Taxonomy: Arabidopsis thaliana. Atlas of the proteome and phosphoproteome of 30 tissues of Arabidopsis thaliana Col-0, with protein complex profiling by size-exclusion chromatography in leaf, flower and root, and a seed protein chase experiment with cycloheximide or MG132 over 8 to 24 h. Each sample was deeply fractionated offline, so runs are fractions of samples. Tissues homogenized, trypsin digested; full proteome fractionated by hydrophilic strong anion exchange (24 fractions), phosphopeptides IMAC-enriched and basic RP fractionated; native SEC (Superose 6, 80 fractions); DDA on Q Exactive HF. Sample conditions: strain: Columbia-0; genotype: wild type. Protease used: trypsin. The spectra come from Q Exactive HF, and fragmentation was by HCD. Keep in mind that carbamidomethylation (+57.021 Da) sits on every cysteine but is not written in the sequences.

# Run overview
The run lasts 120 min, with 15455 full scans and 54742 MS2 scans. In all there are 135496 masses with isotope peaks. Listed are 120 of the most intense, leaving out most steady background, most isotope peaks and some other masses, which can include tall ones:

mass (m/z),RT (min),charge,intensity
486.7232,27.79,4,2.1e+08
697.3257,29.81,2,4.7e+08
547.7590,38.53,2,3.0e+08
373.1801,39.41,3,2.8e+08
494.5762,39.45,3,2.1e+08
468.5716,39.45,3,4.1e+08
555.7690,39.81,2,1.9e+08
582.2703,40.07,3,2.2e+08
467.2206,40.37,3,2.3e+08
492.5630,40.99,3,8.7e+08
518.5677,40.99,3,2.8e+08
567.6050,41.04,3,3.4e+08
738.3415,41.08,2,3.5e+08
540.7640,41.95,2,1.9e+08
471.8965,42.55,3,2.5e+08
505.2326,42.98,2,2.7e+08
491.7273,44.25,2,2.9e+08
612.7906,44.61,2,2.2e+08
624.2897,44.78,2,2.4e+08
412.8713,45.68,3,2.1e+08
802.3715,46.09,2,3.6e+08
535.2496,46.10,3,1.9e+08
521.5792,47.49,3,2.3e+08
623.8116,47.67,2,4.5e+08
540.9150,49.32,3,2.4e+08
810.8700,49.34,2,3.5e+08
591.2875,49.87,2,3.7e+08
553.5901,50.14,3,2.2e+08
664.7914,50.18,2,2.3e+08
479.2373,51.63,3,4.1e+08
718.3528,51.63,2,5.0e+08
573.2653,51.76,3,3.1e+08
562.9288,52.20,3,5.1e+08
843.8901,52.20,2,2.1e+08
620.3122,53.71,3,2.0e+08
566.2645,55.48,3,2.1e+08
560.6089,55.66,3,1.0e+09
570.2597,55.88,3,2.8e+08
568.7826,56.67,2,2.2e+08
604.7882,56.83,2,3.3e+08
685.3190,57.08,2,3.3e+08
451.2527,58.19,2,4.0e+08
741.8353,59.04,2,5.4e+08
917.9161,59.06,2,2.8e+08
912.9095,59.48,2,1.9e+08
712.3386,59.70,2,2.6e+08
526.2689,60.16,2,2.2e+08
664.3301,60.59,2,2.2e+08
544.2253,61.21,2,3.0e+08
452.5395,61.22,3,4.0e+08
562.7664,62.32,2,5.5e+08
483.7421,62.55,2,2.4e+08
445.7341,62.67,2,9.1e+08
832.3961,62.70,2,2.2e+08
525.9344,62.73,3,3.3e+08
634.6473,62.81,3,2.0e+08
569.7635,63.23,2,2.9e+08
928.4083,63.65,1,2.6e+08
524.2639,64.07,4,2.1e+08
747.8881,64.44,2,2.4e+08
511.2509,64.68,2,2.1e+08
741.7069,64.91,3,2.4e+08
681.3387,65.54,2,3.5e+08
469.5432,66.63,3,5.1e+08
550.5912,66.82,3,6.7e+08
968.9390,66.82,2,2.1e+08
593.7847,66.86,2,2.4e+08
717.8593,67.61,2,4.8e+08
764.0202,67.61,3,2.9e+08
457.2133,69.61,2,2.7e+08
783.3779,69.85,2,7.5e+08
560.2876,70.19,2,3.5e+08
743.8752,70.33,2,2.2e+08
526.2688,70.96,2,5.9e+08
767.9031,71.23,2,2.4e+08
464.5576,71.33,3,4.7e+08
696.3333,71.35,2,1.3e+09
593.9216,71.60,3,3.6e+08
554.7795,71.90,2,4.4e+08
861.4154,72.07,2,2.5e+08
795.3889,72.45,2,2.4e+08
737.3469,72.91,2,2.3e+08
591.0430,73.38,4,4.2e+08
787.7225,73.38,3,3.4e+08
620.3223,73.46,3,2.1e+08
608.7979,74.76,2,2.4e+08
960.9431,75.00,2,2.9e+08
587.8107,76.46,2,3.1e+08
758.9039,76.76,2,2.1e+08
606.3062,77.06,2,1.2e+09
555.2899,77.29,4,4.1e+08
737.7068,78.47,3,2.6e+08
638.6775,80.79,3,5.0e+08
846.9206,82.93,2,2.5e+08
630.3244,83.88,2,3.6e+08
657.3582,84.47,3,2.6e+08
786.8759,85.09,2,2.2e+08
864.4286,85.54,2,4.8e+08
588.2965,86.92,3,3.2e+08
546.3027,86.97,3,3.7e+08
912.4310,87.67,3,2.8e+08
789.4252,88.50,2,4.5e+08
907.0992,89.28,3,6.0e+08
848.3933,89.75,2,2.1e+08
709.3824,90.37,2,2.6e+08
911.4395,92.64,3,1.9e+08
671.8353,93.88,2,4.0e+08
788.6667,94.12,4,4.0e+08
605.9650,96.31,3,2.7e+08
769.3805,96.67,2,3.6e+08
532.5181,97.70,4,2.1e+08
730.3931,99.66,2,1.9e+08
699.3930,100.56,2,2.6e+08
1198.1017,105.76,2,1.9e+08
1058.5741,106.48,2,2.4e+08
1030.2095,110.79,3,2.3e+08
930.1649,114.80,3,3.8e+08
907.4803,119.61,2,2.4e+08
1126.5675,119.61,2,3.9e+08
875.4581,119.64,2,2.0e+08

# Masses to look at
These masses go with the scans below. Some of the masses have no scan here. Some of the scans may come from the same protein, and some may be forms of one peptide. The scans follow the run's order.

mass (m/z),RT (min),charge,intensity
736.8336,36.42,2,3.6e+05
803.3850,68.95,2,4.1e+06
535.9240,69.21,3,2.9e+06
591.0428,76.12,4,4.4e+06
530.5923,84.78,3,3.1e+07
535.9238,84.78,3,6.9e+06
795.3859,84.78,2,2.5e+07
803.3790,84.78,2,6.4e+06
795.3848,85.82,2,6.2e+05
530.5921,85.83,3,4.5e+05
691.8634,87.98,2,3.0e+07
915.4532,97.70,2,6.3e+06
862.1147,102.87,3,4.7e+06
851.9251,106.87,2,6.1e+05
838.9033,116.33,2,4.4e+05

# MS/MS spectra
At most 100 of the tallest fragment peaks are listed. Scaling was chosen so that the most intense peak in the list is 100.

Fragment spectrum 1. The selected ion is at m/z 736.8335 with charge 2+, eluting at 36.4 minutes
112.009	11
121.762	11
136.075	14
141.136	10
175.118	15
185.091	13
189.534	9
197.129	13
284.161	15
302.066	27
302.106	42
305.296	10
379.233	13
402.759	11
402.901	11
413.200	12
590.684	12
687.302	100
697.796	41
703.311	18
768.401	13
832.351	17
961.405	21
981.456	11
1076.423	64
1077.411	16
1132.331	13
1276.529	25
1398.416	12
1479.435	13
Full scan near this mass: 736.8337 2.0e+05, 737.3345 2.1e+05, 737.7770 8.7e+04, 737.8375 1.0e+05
Interpreted peaks:
y1 +R: 175.12
y7: 703.31
y8 +E: 832.35
y9 +E: 961.41
y10 +D: 1076.42
y12 +SI: 1276.53
y13^2 +P: 687.30
b2 +VP: 197.13
b3 +S: 284.16
b4-H2O: 379.23
int. PS: 185.09
int. PSID: 413.20
Best candidate: VPSIDEENGENGGR, confident
Source protein: E3 ubiquitin-protein ligase SINA-like 1 (At1g66610, Q9C6H4)

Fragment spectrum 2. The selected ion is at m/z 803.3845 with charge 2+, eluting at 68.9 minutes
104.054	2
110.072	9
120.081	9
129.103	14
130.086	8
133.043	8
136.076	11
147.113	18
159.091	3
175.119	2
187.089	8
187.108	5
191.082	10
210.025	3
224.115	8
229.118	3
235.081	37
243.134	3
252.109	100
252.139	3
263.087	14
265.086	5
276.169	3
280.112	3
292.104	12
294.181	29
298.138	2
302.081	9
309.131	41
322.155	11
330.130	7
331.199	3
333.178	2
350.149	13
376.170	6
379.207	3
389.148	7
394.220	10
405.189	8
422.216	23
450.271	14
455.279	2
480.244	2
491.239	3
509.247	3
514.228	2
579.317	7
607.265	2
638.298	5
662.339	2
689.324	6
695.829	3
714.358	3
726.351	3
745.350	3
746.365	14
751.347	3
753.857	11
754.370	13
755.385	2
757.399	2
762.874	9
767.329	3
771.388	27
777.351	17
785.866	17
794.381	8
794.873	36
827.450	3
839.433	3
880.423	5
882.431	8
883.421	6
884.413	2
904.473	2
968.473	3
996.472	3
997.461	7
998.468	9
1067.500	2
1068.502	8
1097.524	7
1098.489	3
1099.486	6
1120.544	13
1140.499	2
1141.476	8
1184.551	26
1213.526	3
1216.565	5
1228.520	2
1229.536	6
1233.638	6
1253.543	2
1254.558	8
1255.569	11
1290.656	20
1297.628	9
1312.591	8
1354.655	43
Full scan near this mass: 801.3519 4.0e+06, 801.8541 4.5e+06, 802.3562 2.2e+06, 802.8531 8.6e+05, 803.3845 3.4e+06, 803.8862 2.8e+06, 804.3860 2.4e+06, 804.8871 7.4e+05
Interpreted peaks:
y1 +K: 147.11
y2 +F: 294.18
y4 +GV: 450.27
y5 +E: 579.32
y6 +M(ox): 726.35
y7 +L: 839.43
y8 +E: 968.47
y9 +E: 1097.52
y10 +S: 1184.55
y11 +I: 1297.63
y12 +G: 1354.66
y13^2 +H: 746.37
b2 +NH: 252.11
b3 +G: 309.13
b4 +I: 422.22
b5 +S: 509.25
b6 +E: 638.30
b7 +E: 767.33
b8 +L: 880.42
b9^2 +M(ox): 514.23
b11 +EG: 1213.53
b11^2: 607.27
b12 +V: 1312.59
y1-H2O: 129.10
y1-NH3: 130.09
y2-H2O: 276.17
y8-CH4SO: 904.47
y11-CH4SO: 1233.64
y12-CH4SO: 1290.66
y13-CH4SO^2: 714.36
b2-NH3: 235.08
b3-NH3: 292.10
b4-NH3: 405.19
b5-H2O: 491.24
a2: 224.12
a4: 394.22
prec-CH4SO^2: 771.39
prec-H2O^2: 794.38
prec-NH3^2: 794.87
int. EL: 243.13
M immonium: 104.05
H immonium: 110.07
F immonium: 120.08
Best candidate: NHGISEELM(ox)EGVFK, confident
Source protein: hypothetical protein (AT9943_LOCUS15827, A0A7G2F340)

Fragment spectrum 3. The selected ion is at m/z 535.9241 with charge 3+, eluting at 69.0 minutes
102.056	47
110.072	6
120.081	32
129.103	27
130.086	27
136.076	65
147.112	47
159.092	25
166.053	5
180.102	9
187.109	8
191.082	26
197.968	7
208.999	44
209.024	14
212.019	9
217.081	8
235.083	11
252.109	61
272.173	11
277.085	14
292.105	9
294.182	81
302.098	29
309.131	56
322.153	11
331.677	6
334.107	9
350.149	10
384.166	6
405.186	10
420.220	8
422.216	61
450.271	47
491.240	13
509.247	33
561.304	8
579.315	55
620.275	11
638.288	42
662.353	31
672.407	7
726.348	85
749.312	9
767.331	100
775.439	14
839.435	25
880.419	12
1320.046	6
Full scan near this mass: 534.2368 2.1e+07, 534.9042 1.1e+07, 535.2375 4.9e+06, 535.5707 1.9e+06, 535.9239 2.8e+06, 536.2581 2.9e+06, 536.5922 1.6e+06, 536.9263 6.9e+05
Same neutral mass as scan 2, at another charge and at about the same time. Recurring here: that scan's b7, b8, y1, y2, y4, y5, y6 and y7.
Interpreted peaks:
y1 +K: 147.11
y2 +F: 294.18
y4 +GV: 450.27
y5 +E: 579.32
y6 +M(ox): 726.35
y7 +L: 839.44
y7^2: 420.22
b2 +NH: 252.11
b3 +G: 309.13
b4 +I: 422.22
b5 +S: 509.25
b6 +E: 638.29
b7 +E: 767.33
b7^2: 384.17
b8 +L: 880.42
y1-H2O: 129.10
y1-NH3: 130.09
y5-H2O: 561.30
y6-CH4SO: 662.35
y7-CH4SO: 775.44
b2-NH3: 235.08
b3-NH3: 292.11
b4-NH3: 405.19
b5-H2O: 491.24
b6-H2O: 620.28
b7-H2O: 749.31
int. SE: 217.08
int. M(ox)E: 277.09
int. M(ox)EG: 334.11
E immonium: 102.06
H immonium: 110.07
F immonium: 120.08
Best candidate: NHGISEELM(ox)EGVFK, confident
Source protein: hypothetical protein (AT9943_LOCUS15827, A0A7G2F340)

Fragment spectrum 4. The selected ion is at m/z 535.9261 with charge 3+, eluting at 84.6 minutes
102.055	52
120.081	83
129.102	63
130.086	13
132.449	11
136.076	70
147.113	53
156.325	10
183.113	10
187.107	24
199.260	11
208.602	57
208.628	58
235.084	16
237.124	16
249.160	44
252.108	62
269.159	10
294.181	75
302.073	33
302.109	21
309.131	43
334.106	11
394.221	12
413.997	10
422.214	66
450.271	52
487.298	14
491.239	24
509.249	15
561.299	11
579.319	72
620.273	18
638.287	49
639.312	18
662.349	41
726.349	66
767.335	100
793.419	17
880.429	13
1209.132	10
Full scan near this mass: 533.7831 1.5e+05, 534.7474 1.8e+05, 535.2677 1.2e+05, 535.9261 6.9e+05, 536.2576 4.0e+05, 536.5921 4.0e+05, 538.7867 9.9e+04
Same neutral mass as scan 2, in a different charge state, but 16 min later. Recurring here: scan 2's b6, b7, b8, y1, y2, y4, y5 and y6.
Interpreted peaks:
y1 +K: 147.11
y2 +F: 294.18
y4 +GV: 450.27
y5 +E: 579.32
y6 +M(ox): 726.35
b2 +NH: 252.11
b3 +G: 309.13
b4 +I: 422.21
b5 +S: 509.25
b6 +E: 638.29
b7 +E: 767.34
b8 +L: 880.43
y1-H2O: 129.10
y1-NH3: 130.09
y5-H2O: 561.30
y6-CH4SO: 662.35
b2-NH3: 235.08
b5-H2O: 491.24
b6-H2O: 620.27
a4: 394.22
int. M(ox)EG: 334.11
E immonium: 102.06
F immonium: 120.08
Best candidate: NHGISEELM(ox)EGVFK, confident
Source protein: hypothetical protein (AT9943_LOCUS15827, A0A7G2F340)

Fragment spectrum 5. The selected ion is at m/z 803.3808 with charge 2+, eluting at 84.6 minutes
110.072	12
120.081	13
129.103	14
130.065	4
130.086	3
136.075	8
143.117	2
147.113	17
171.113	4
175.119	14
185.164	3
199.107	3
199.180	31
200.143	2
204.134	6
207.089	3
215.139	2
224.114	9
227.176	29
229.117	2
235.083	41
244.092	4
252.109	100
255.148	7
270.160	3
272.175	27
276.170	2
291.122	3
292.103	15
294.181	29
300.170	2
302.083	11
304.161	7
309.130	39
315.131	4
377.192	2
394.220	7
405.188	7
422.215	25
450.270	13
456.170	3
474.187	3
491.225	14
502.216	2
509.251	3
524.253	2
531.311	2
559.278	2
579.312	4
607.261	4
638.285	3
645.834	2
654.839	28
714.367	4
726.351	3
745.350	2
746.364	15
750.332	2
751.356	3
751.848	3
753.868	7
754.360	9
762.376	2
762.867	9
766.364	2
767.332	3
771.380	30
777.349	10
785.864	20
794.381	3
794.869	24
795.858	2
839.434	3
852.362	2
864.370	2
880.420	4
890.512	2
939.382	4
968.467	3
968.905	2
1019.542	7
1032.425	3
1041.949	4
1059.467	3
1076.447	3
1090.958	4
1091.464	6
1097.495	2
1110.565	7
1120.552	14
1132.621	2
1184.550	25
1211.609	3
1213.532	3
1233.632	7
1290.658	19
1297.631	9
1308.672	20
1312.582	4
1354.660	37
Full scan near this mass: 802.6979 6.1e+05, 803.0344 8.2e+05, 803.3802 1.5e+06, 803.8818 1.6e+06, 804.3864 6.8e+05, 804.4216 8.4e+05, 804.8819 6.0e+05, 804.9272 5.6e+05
Same neutral mass as scan 3, at another charge, but 16 min later. Recurring here: that scan's b7, b8, y1, y2, y4, y5, y6 and y7.
Interpreted peaks:
y1 +K: 147.11
y2 +F: 294.18
y4 +GV: 450.27
y5 +E: 579.31
y6 +M(ox): 726.35
y7 +L: 839.43
y8 +E: 968.47
y10 +SE: 1184.55
y11 +I: 1297.63
y12 +G: 1354.66
y13^2 +H: 746.36
b2 +NH: 252.11
b3 +G: 309.13
b4 +I: 422.22
b5 +S: 509.25
b6 +E: 638.29
b7 +E: 767.33
b8 +L: 880.42
b11^2 +M(ox)EG: 607.26
b12 +V: 1312.58
y1-H2O: 129.10
y1-NH3: 130.09
y2-H2O: 276.17
y10-CH4SO: 1120.55
y11-CH4SO: 1233.63
y12-CH4SO: 1290.66
y13-CH4SO^2: 714.37
b2-NH3: 235.08
b3-H2O: 291.12
b3-NH3: 292.10
b4-NH3: 405.19
a2: 224.11
a4: 394.22
prec-CH4SO^2: 771.38
prec-H2O^2: 794.38
prec-NH3^2: 794.87
int. GI-CO: 143.12
int. GI: 171.11
H immonium: 110.07
F immonium: 120.08
Best candidate: NHGISEELM(ox)EGVFK, confident
Source protein: hypothetical protein (AT9943_LOCUS15827, A0A7G2F340)

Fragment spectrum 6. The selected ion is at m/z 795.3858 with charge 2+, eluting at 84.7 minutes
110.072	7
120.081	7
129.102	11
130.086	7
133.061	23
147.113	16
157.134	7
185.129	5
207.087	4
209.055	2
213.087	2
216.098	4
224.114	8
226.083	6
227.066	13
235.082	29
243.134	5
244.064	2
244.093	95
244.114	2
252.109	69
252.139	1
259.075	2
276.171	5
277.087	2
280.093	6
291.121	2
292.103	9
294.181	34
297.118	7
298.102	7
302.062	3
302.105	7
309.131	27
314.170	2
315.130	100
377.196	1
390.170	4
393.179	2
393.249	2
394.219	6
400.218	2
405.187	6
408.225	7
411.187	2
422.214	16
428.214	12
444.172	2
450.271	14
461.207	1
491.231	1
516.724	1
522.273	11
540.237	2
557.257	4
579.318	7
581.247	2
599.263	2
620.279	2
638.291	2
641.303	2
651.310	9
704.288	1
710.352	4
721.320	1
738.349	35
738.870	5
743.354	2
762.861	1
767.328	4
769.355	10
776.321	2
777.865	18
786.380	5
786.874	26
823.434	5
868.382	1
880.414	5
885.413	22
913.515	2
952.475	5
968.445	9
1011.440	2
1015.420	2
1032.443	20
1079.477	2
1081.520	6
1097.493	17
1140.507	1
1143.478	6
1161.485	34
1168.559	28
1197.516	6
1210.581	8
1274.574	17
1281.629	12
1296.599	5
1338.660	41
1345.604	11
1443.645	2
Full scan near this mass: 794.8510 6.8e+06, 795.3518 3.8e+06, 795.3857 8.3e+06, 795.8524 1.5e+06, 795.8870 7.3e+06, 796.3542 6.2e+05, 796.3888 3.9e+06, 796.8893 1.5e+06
Compared with scan 5, the neutral mass is about 15.99 Da lighter. The peaks in common include that scan's b4, b6, b7, b8, y1, y2, y4 and y5. Moved by the same mass, divided by the ion's charge: scan 5's b11^2 to 599.26, b12 to 1296.60, y6 to 710.35, y7 to 823.43, y8 to 952.48.
Interpreted peaks:
y1 +K: 147.11
y2 +F: 294.18
y3 +V: 393.25
y4 +G: 450.27
y5 +E: 579.32
y6 +M: 710.35
y7 +L: 823.43
y8 +E: 952.48
y9 +E: 1081.52
y10 +S: 1168.56
y11 +I: 1281.63
y12 +G: 1338.66
b2 +NH: 252.11
b3 +G: 309.13
b4 +I: 422.21
b6 +SE: 638.29
b7 +E: 767.33
b8 +L: 880.41
b9 +M: 1011.44
b10 +E: 1140.51
b11 +G: 1197.52
b11^2: 599.26
b12 +V: 1296.60
b13 +F: 1443.65
y1-H2O: 129.10
y1-NH3: 130.09
y2-H2O: 276.17
b2-NH3: 235.08
b3-H2O: 291.12
b3-NH3: 292.10
b4-NH3: 405.19
b5-H2O: 491.23
b6-H2O: 620.28
a2: 224.11
a4: 394.22
prec-H2O^2: 786.38
prec-NH3^2: 786.87
int. EL: 243.13
H immonium: 110.07
F immonium: 120.08
Best candidate: NHGISEELMEGVFK, confident
Source protein: hypothetical protein (AT9943_LOCUS15827, A0A7G2F340)
Another precursor seems to contribute: DQALEM(ox)FSENNFK/2 at m/z 794.85, with b2 244.09, b3 315.13, y3 408.23, b4 428.21, b5 557.26, y5 651.31, b6 704.29, y7 885.41, y8 1032.44, y9 1161.49, y10 1274.57, y11 1345.60

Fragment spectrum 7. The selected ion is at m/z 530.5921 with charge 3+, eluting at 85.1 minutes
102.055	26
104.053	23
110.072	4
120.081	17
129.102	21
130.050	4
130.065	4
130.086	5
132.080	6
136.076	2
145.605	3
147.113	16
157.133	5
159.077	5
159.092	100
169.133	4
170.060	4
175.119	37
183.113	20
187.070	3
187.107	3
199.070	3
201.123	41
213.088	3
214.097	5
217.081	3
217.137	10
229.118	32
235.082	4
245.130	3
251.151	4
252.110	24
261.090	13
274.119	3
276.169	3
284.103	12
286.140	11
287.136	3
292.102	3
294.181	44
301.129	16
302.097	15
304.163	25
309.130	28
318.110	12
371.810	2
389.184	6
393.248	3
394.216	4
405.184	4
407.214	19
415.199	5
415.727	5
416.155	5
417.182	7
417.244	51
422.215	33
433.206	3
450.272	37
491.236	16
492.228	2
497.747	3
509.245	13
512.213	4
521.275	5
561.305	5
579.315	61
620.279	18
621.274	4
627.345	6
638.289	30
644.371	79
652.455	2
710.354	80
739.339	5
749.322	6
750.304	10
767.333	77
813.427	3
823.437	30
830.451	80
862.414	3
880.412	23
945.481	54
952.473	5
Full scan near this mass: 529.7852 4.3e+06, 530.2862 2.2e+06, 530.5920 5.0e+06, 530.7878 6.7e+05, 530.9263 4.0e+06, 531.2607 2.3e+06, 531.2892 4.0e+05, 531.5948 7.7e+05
The same neutral mass as scan 6, at another charge and at about the same time. The peaks in common include scan 6's y1, y2, y3, y4, y5, y6, y7 and y8.
Interpreted peaks:
y1 +K: 147.11
y2 +F: 294.18
y3 +V: 393.25
y4 +G: 450.27
y5 +E: 579.32
y6 +M: 710.35
y7 +L: 823.44
y8 +E: 952.47
b2 +NH: 252.11
b3 +G: 309.13
b4 +I: 422.22
b5 +S: 509.25
b6 +E: 638.29
b7 +E: 767.33
b8 +L: 880.41
y1-H2O: 129.10
y1-NH3: 130.09
y2-H2O: 276.17
y5-H2O: 561.31
b2-NH3: 235.08
b3-NH3: 292.10
b4-NH3: 405.18
b5-H2O: 491.24
b6-H2O: 620.28
b7-H2O: 749.32
b7-NH3: 750.30
b8-H2O: 862.41
a7: 739.34
int. EG-CO: 159.08
int. IS-H2O: 183.11
int. EG: 187.07
int. SE-H2O: 199.07
int. IS: 201.12
int. SE: 217.08
int. LM-CO: 217.14
int. LM: 245.13
int. ME: 261.09
int. EGV: 286.14
int. GVF: 304.16
int. MEG: 318.11
int. MEGV: 417.18
int. EGVF: 433.21
E immonium: 102.06
M immonium: 104.05
H immonium: 110.07
F immonium: 120.08
Best candidate: NHGISEELMEGVFK, confident
Source protein: hypothetical protein (AT9943_LOCUS15827, A0A7G2F340)

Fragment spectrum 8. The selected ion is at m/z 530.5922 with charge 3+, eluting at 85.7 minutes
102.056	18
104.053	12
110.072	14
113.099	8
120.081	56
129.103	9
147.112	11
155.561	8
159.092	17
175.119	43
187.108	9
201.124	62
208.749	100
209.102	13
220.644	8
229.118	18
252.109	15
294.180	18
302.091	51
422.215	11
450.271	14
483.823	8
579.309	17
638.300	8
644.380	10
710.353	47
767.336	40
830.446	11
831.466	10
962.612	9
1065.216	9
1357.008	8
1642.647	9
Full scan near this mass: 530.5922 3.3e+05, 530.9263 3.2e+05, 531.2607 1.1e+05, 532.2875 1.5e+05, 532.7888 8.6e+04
Same precursor as scan 7. Shared peaks include that scan's b4, b6, b7, y1, y2, y4, y5 and y6.
Interpreted peaks:
y1 +K: 147.11
y2 +F: 294.18
y4 +GV: 450.27
y5 +E: 579.31
y6 +M: 710.35
b2 +NH: 252.11
b4 +GI: 422.22
b6 +SE: 638.30
b7 +E: 767.34
y1-H2O: 129.10
E immonium: 102.06
M immonium: 104.05
H immonium: 110.07
F immonium: 120.08
Best candidate: NHGISEELMEGVFK, confident
Source protein: hypothetical protein (AT9943_LOCUS15827, A0A7G2F340)

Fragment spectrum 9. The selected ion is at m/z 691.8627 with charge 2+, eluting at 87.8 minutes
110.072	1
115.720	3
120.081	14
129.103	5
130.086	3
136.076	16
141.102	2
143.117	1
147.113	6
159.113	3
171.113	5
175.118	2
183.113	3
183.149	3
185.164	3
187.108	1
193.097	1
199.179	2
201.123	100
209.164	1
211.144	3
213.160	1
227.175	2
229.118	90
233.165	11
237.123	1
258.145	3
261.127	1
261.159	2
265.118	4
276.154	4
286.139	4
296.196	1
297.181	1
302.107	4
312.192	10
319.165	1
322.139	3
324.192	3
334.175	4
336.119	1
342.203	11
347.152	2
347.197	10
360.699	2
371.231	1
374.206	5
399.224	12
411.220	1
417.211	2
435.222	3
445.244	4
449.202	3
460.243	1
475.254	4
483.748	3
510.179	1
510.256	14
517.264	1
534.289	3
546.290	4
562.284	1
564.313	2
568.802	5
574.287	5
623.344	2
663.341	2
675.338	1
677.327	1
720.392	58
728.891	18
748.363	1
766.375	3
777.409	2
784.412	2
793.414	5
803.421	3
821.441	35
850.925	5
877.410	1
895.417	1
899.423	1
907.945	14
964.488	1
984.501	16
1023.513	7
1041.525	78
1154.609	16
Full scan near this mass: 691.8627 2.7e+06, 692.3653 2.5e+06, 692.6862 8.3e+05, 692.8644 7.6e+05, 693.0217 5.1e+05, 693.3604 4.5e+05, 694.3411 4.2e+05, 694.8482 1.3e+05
Interpreted peaks:
y1 +K: 147.11
y2 +E: 276.15
y3 +A: 347.20
y4 +Y: 510.26
y5 +L: 623.34
y6 +P: 720.39
y6^2: 360.70
y7 +T: 821.44
y7^2: 411.22
y8 +Y: 984.50
y9 +G: 1041.53
y10 +L: 1154.61
b2 +DL: 229.12
b3 +L: 342.20
b4 +G: 399.22
b5 +Y: 562.28
b6 +T: 663.34
y1-H2O: 129.10
y1-NH3: 130.09
y2-H2O: 258.15
y7-H2O: 803.42
y8-H2O^2: 483.75
y9-H2O: 1023.51
y10-H2O^2: 568.80
b3-H2O: 324.19
a2: 201.12
a4: 371.23
a5: 534.29
int. LG-CO: 143.12
int. LG: 171.11
int. PL-CO: 183.15
int. LL-CO: 199.18
int. PL: 211.14
int. LL: 227.18
int. YT-CO: 237.12
int. YT: 265.12
int. TPL: 312.19
int. GYT: 322.14
int. LGY: 334.18
int. PLY: 374.21
int. LGYT: 435.22
int. PLYA: 445.24
int. YTPL: 475.25
int. PLYAE: 574.29
Y immonium: 136.08
Best candidate: DLLGYTPLYAEK, confident
Source protein: hypothetical protein (AT9943_LOCUS15827, A0A7G2F340)

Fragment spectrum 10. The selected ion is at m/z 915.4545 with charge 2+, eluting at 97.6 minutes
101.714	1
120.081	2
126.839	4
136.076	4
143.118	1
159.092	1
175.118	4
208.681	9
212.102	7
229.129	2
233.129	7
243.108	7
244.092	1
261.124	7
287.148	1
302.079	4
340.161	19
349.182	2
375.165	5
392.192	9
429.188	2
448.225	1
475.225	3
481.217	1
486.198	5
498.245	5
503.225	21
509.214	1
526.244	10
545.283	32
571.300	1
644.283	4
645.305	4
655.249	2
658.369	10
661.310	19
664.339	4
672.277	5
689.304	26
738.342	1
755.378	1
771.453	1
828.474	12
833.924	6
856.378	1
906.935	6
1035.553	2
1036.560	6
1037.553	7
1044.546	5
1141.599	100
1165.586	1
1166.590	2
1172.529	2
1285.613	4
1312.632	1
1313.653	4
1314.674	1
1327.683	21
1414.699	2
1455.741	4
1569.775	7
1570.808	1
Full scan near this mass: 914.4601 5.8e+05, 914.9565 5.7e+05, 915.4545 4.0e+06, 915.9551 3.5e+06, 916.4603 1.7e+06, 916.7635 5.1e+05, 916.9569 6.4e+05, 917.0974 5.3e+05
Interpreted peaks:
y1 +R: 175.12
y3 +SW: 448.23
y4 +P: 545.28
y5 +L: 658.37
y6 +I: 771.45
y7 +G: 828.47
y9 +SE: 1044.55
y10 +P: 1141.60
y10^2: 571.30
y11 +W: 1327.68
y11^2: 664.34
y12 +Q: 1455.74
y13 +N: 1569.78
y14^2 +P: 833.92
b2 +YP: 261.12
b3 +N: 375.17
b4 +Q: 503.23
b5 +W: 689.30
b10: 1172.53
b11 +L: 1285.61
b2-H2O: 243.11
b4-NH3: 486.20
b5-NH3: 672.28
b7-NH3: 856.38
a2: 233.13
a5: 661.31
prec-NH3^2: 906.94
int. PN: 212.10
int. PNQ: 340.16
int. NQW: 429.19
int. PNQW: 526.24
Y immonium: 136.08
W immonium: 159.09
Best candidate: YPNQWPSEGILPSWR, confident
Source protein: hypothetical protein (AT9943_LOCUS15827, A0A7G2F340)

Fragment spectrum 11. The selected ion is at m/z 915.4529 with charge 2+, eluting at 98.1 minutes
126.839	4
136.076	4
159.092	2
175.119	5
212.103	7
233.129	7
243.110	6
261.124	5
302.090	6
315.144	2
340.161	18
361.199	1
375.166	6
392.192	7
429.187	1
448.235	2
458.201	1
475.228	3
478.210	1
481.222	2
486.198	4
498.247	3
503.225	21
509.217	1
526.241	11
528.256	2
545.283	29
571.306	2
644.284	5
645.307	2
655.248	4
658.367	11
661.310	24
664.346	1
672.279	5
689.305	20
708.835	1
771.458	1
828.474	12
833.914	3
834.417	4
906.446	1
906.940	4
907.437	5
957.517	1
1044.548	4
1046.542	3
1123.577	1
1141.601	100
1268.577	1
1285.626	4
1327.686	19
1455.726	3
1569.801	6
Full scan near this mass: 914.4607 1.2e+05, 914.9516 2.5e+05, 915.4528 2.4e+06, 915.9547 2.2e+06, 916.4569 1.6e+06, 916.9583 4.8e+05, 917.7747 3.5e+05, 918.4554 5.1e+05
The same precursor as scan 10. Shared peaks include that scan's y6, y7, y9, y10, y10^2, y11, y11^2 and y14^2.
Interpreted peaks:
y1 +R: 175.12
y2 +W: 361.20
y3 +S: 448.24
y4 +P: 545.28
y5 +L: 658.37
y6 +I: 771.46
y7 +G: 828.47
y8 +E: 957.52
y9 +S: 1044.55
y10 +P: 1141.60
y10^2: 571.31
y11 +W: 1327.69
y11^2: 664.35
y14^2 +PNQ: 833.91
b2 +YP: 261.12
b3 +N: 375.17
b4 +Q: 503.23
b5 +W: 689.31
b11: 1285.63
y4-NH3: 528.26
b4-NH3: 486.20
b5-NH3: 672.28
a2: 233.13
a4: 475.23
a5: 661.31
prec-H2O^2: 906.45
prec-NH3^2: 906.94
int. PN: 212.10
int. NQ: 243.11
int. QW: 315.14
int. PNQ: 340.16
int. NQW: 429.19
int. PNQW: 526.24
Y immonium: 136.08
W immonium: 159.09
y14^2 13C: 834.42
prec-NH3^2 13C: 907.44
Best candidate: YPNQWPSEGILPSWR, confident
Source protein: hypothetical protein (AT9943_LOCUS15827, A0A7G2F340)

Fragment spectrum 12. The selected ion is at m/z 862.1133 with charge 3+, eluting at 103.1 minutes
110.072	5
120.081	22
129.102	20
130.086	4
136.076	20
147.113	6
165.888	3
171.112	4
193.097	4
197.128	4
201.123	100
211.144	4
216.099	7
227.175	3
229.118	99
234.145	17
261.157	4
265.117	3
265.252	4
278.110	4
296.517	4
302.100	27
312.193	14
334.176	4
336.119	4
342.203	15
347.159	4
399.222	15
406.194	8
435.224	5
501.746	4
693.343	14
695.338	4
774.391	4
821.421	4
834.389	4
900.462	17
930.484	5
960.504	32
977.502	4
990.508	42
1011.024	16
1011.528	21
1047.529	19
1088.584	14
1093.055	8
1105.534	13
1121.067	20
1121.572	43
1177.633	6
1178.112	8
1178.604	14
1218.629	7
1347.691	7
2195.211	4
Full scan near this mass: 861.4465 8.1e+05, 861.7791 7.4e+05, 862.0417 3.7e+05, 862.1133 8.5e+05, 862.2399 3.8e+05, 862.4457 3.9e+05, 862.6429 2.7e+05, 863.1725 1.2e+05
Interpreted peaks:
y1 +K: 147.11
y2 +S: 234.15
y4 +GD: 406.19
y7 +SSI: 693.34
y10 +PSL: 990.51
y11 +D: 1105.53
y12 +L: 1218.63
y18^2: 960.50
y19^2 +T: 1011.02
y21^2 +GY: 1121.07
b2 +DL: 229.12
b3 +L: 342.20
b4 +G: 399.22
y1-H2O: 129.10
y1-NH3: 130.09
b12-NH3: 1347.69
a2: 201.12
int. LG: 171.11
int. PL: 211.14
int. LL: 227.18
int. YT: 265.12
int. TPL: 312.19
int. LGY: 334.18
int. LGYT: 435.22
Y immonium: 136.08
y19^2 13C: 1011.53
y21^2 13C: 1121.57
Best candidate: DLLGYTPLYAEKLDPSLSSIGDSK at M+2, confident
Source protein: hypothetical protein (AT9943_LOCUS15827, A0A7G2F340)

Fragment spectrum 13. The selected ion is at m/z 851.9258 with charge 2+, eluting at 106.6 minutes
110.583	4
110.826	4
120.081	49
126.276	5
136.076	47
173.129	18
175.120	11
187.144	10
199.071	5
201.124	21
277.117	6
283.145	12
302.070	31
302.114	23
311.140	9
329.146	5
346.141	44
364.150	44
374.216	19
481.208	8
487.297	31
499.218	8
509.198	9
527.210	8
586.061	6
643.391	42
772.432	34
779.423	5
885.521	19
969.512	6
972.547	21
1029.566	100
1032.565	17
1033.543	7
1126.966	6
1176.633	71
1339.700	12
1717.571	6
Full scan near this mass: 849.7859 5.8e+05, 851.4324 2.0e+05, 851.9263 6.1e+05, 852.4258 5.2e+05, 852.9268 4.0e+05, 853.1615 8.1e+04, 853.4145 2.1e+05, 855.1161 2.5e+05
Interpreted peaks:
y1 +R: 175.12
y3 +AQ: 374.22
y4 +L: 487.30
y6 +GV: 643.39
y7 +E: 772.43
y8 +L: 885.52
y9 +S: 972.55
y10 +G: 1029.57
y11 +F: 1176.63
y12 +Y: 1339.70
b3 +ESF: 364.15
b4 +Y: 527.21
b2-H2O: 199.07
b3-H2O: 346.14
b4-H2O: 509.20
a4: 499.22
int. SL-CO: 173.13
int. SL: 201.12
int. FY-CO: 283.15
int. FY: 311.14
F immonium: 120.08
Y immonium: 136.08
Best candidate: ESFYFGSLEGVLAQR, confident
Source protein: hypothetical protein (AT9943_LOCUS15827, A0A7G2F340)

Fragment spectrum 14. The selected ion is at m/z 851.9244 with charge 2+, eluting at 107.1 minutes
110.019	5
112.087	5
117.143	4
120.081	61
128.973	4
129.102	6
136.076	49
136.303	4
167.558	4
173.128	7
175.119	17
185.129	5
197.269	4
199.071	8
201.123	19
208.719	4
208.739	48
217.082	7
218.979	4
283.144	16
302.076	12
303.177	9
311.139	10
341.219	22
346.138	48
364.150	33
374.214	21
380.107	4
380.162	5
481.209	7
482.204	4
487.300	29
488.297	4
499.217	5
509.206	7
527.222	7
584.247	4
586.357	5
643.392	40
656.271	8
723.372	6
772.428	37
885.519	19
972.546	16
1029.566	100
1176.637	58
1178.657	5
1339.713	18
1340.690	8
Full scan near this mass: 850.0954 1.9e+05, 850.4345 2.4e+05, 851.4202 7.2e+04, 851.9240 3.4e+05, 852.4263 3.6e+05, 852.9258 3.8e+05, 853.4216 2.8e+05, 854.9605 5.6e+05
Same precursor as scan 13. The peaks in common include that scan's y4, y6, y7, y8, y9, y10, y11 and y12.
Interpreted peaks:
y1 +R: 175.12
y2 +Q: 303.18
y3 +A: 374.21
y4 +L: 487.30
y6 +GV: 643.39
y7 +E: 772.43
y8 +L: 885.52
y9 +S: 972.55
y10 +G: 1029.57
y11 +F: 1176.64
y12 +Y: 1339.71
b2 +ES: 217.08
b3 +F: 364.15
b4 +Y: 527.22
b2-H2O: 199.07
b3-H2O: 346.14
b4-H2O: 509.21
b5-H2O: 656.27
a4: 499.22
int. SL-CO: 173.13
int. LA: 185.13
int. SL: 201.12
int. FY-CO: 283.14
int. FY: 311.14
int. GVLA: 341.22
R-NH3 immonium: 112.09
F immonium: 120.08
Y immonium: 136.08
Best candidate: ESFYFGSLEGVLAQR, confident
Source protein: hypothetical protein (AT9943_LOCUS15827, A0A7G2F340)

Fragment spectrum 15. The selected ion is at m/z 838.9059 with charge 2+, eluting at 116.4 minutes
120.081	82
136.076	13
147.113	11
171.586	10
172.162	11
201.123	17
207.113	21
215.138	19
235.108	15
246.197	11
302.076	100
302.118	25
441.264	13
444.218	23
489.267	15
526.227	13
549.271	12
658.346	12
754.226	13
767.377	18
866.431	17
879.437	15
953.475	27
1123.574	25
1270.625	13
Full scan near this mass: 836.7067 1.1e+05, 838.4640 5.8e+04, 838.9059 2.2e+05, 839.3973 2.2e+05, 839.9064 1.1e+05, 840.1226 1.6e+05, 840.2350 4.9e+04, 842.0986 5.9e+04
Interpreted peaks:
y1 +K: 147.11
y4 +DNI: 489.27
y6 +FM: 767.38
y7 +V: 866.43
y8 +S: 953.48
y10 +GL: 1123.57
y11 +F: 1270.63
b2 +FS: 235.11
a2: 207.11
int. LS: 201.12
F immonium: 120.08
Best candidate: FSGDFGLSVFMDNIK, confident
Source protein: ADP-ribosyl cyclase/cyclic ADP-ribose hydrolase (C24_LOCUS23822, A0A5S9Y9I7)

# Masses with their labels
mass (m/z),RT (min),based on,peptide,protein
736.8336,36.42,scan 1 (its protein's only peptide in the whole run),VPSIDEENGENGGR,At1g66610 (rests on one peptide)
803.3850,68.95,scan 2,NHGISEELM(ox)EGVFK,hypothetical protein (A0A7G2F340)
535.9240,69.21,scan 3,NHGISEELM(ox)EGVFK,hypothetical protein (A0A7G2F340)
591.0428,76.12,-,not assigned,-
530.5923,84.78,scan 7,NHGISEELMEGVFK,hypothetical protein (A0A7G2F340)
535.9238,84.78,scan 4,NHGISEELM(ox)EGVFK,hypothetical protein (A0A7G2F340)
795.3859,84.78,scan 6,NHGISEELMEGVFK,hypothetical protein (A0A7G2F340)
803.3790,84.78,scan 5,NHGISEELM(ox)EGVFK,hypothetical protein (A0A7G2F340)
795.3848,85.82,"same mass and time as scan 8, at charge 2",NHGISEELMEGVFK,hypothetical protein (A0A7G2F340)
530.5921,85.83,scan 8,NHGISEELMEGVFK,hypothetical protein (A0A7G2F340)
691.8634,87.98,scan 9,DLLGYTPLYAEK,hypothetical protein (A0A7G2F340)
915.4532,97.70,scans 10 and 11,YPNQWPSEGILPSWR,hypothetical protein (A0A7G2F340)
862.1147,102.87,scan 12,DLLGYTPLYAEKLDPSLSSIGDSK at M+2,hypothetical protein (A0A7G2F340)
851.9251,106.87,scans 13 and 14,ESFYFGSLEGVLAQR,hypothetical protein (A0A7G2F340)
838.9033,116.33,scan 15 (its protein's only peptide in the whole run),FSGDFGLSVFMDNIK,ADP-ribosyl cyclase/cyclic ADP-ribose hydrolase (A0A5S9Y9I7) (rests on one peptide)

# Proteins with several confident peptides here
- Scans 2, 3, 4, 5, 6, 7, 8, 9, 10, 11, 12, 13 and 14: 5 peptides of hypothetical protein (AT9943_LOCUS15827, A0A7G2F340). These scans cover residues 38-51 and 71-124 of its 311 residues.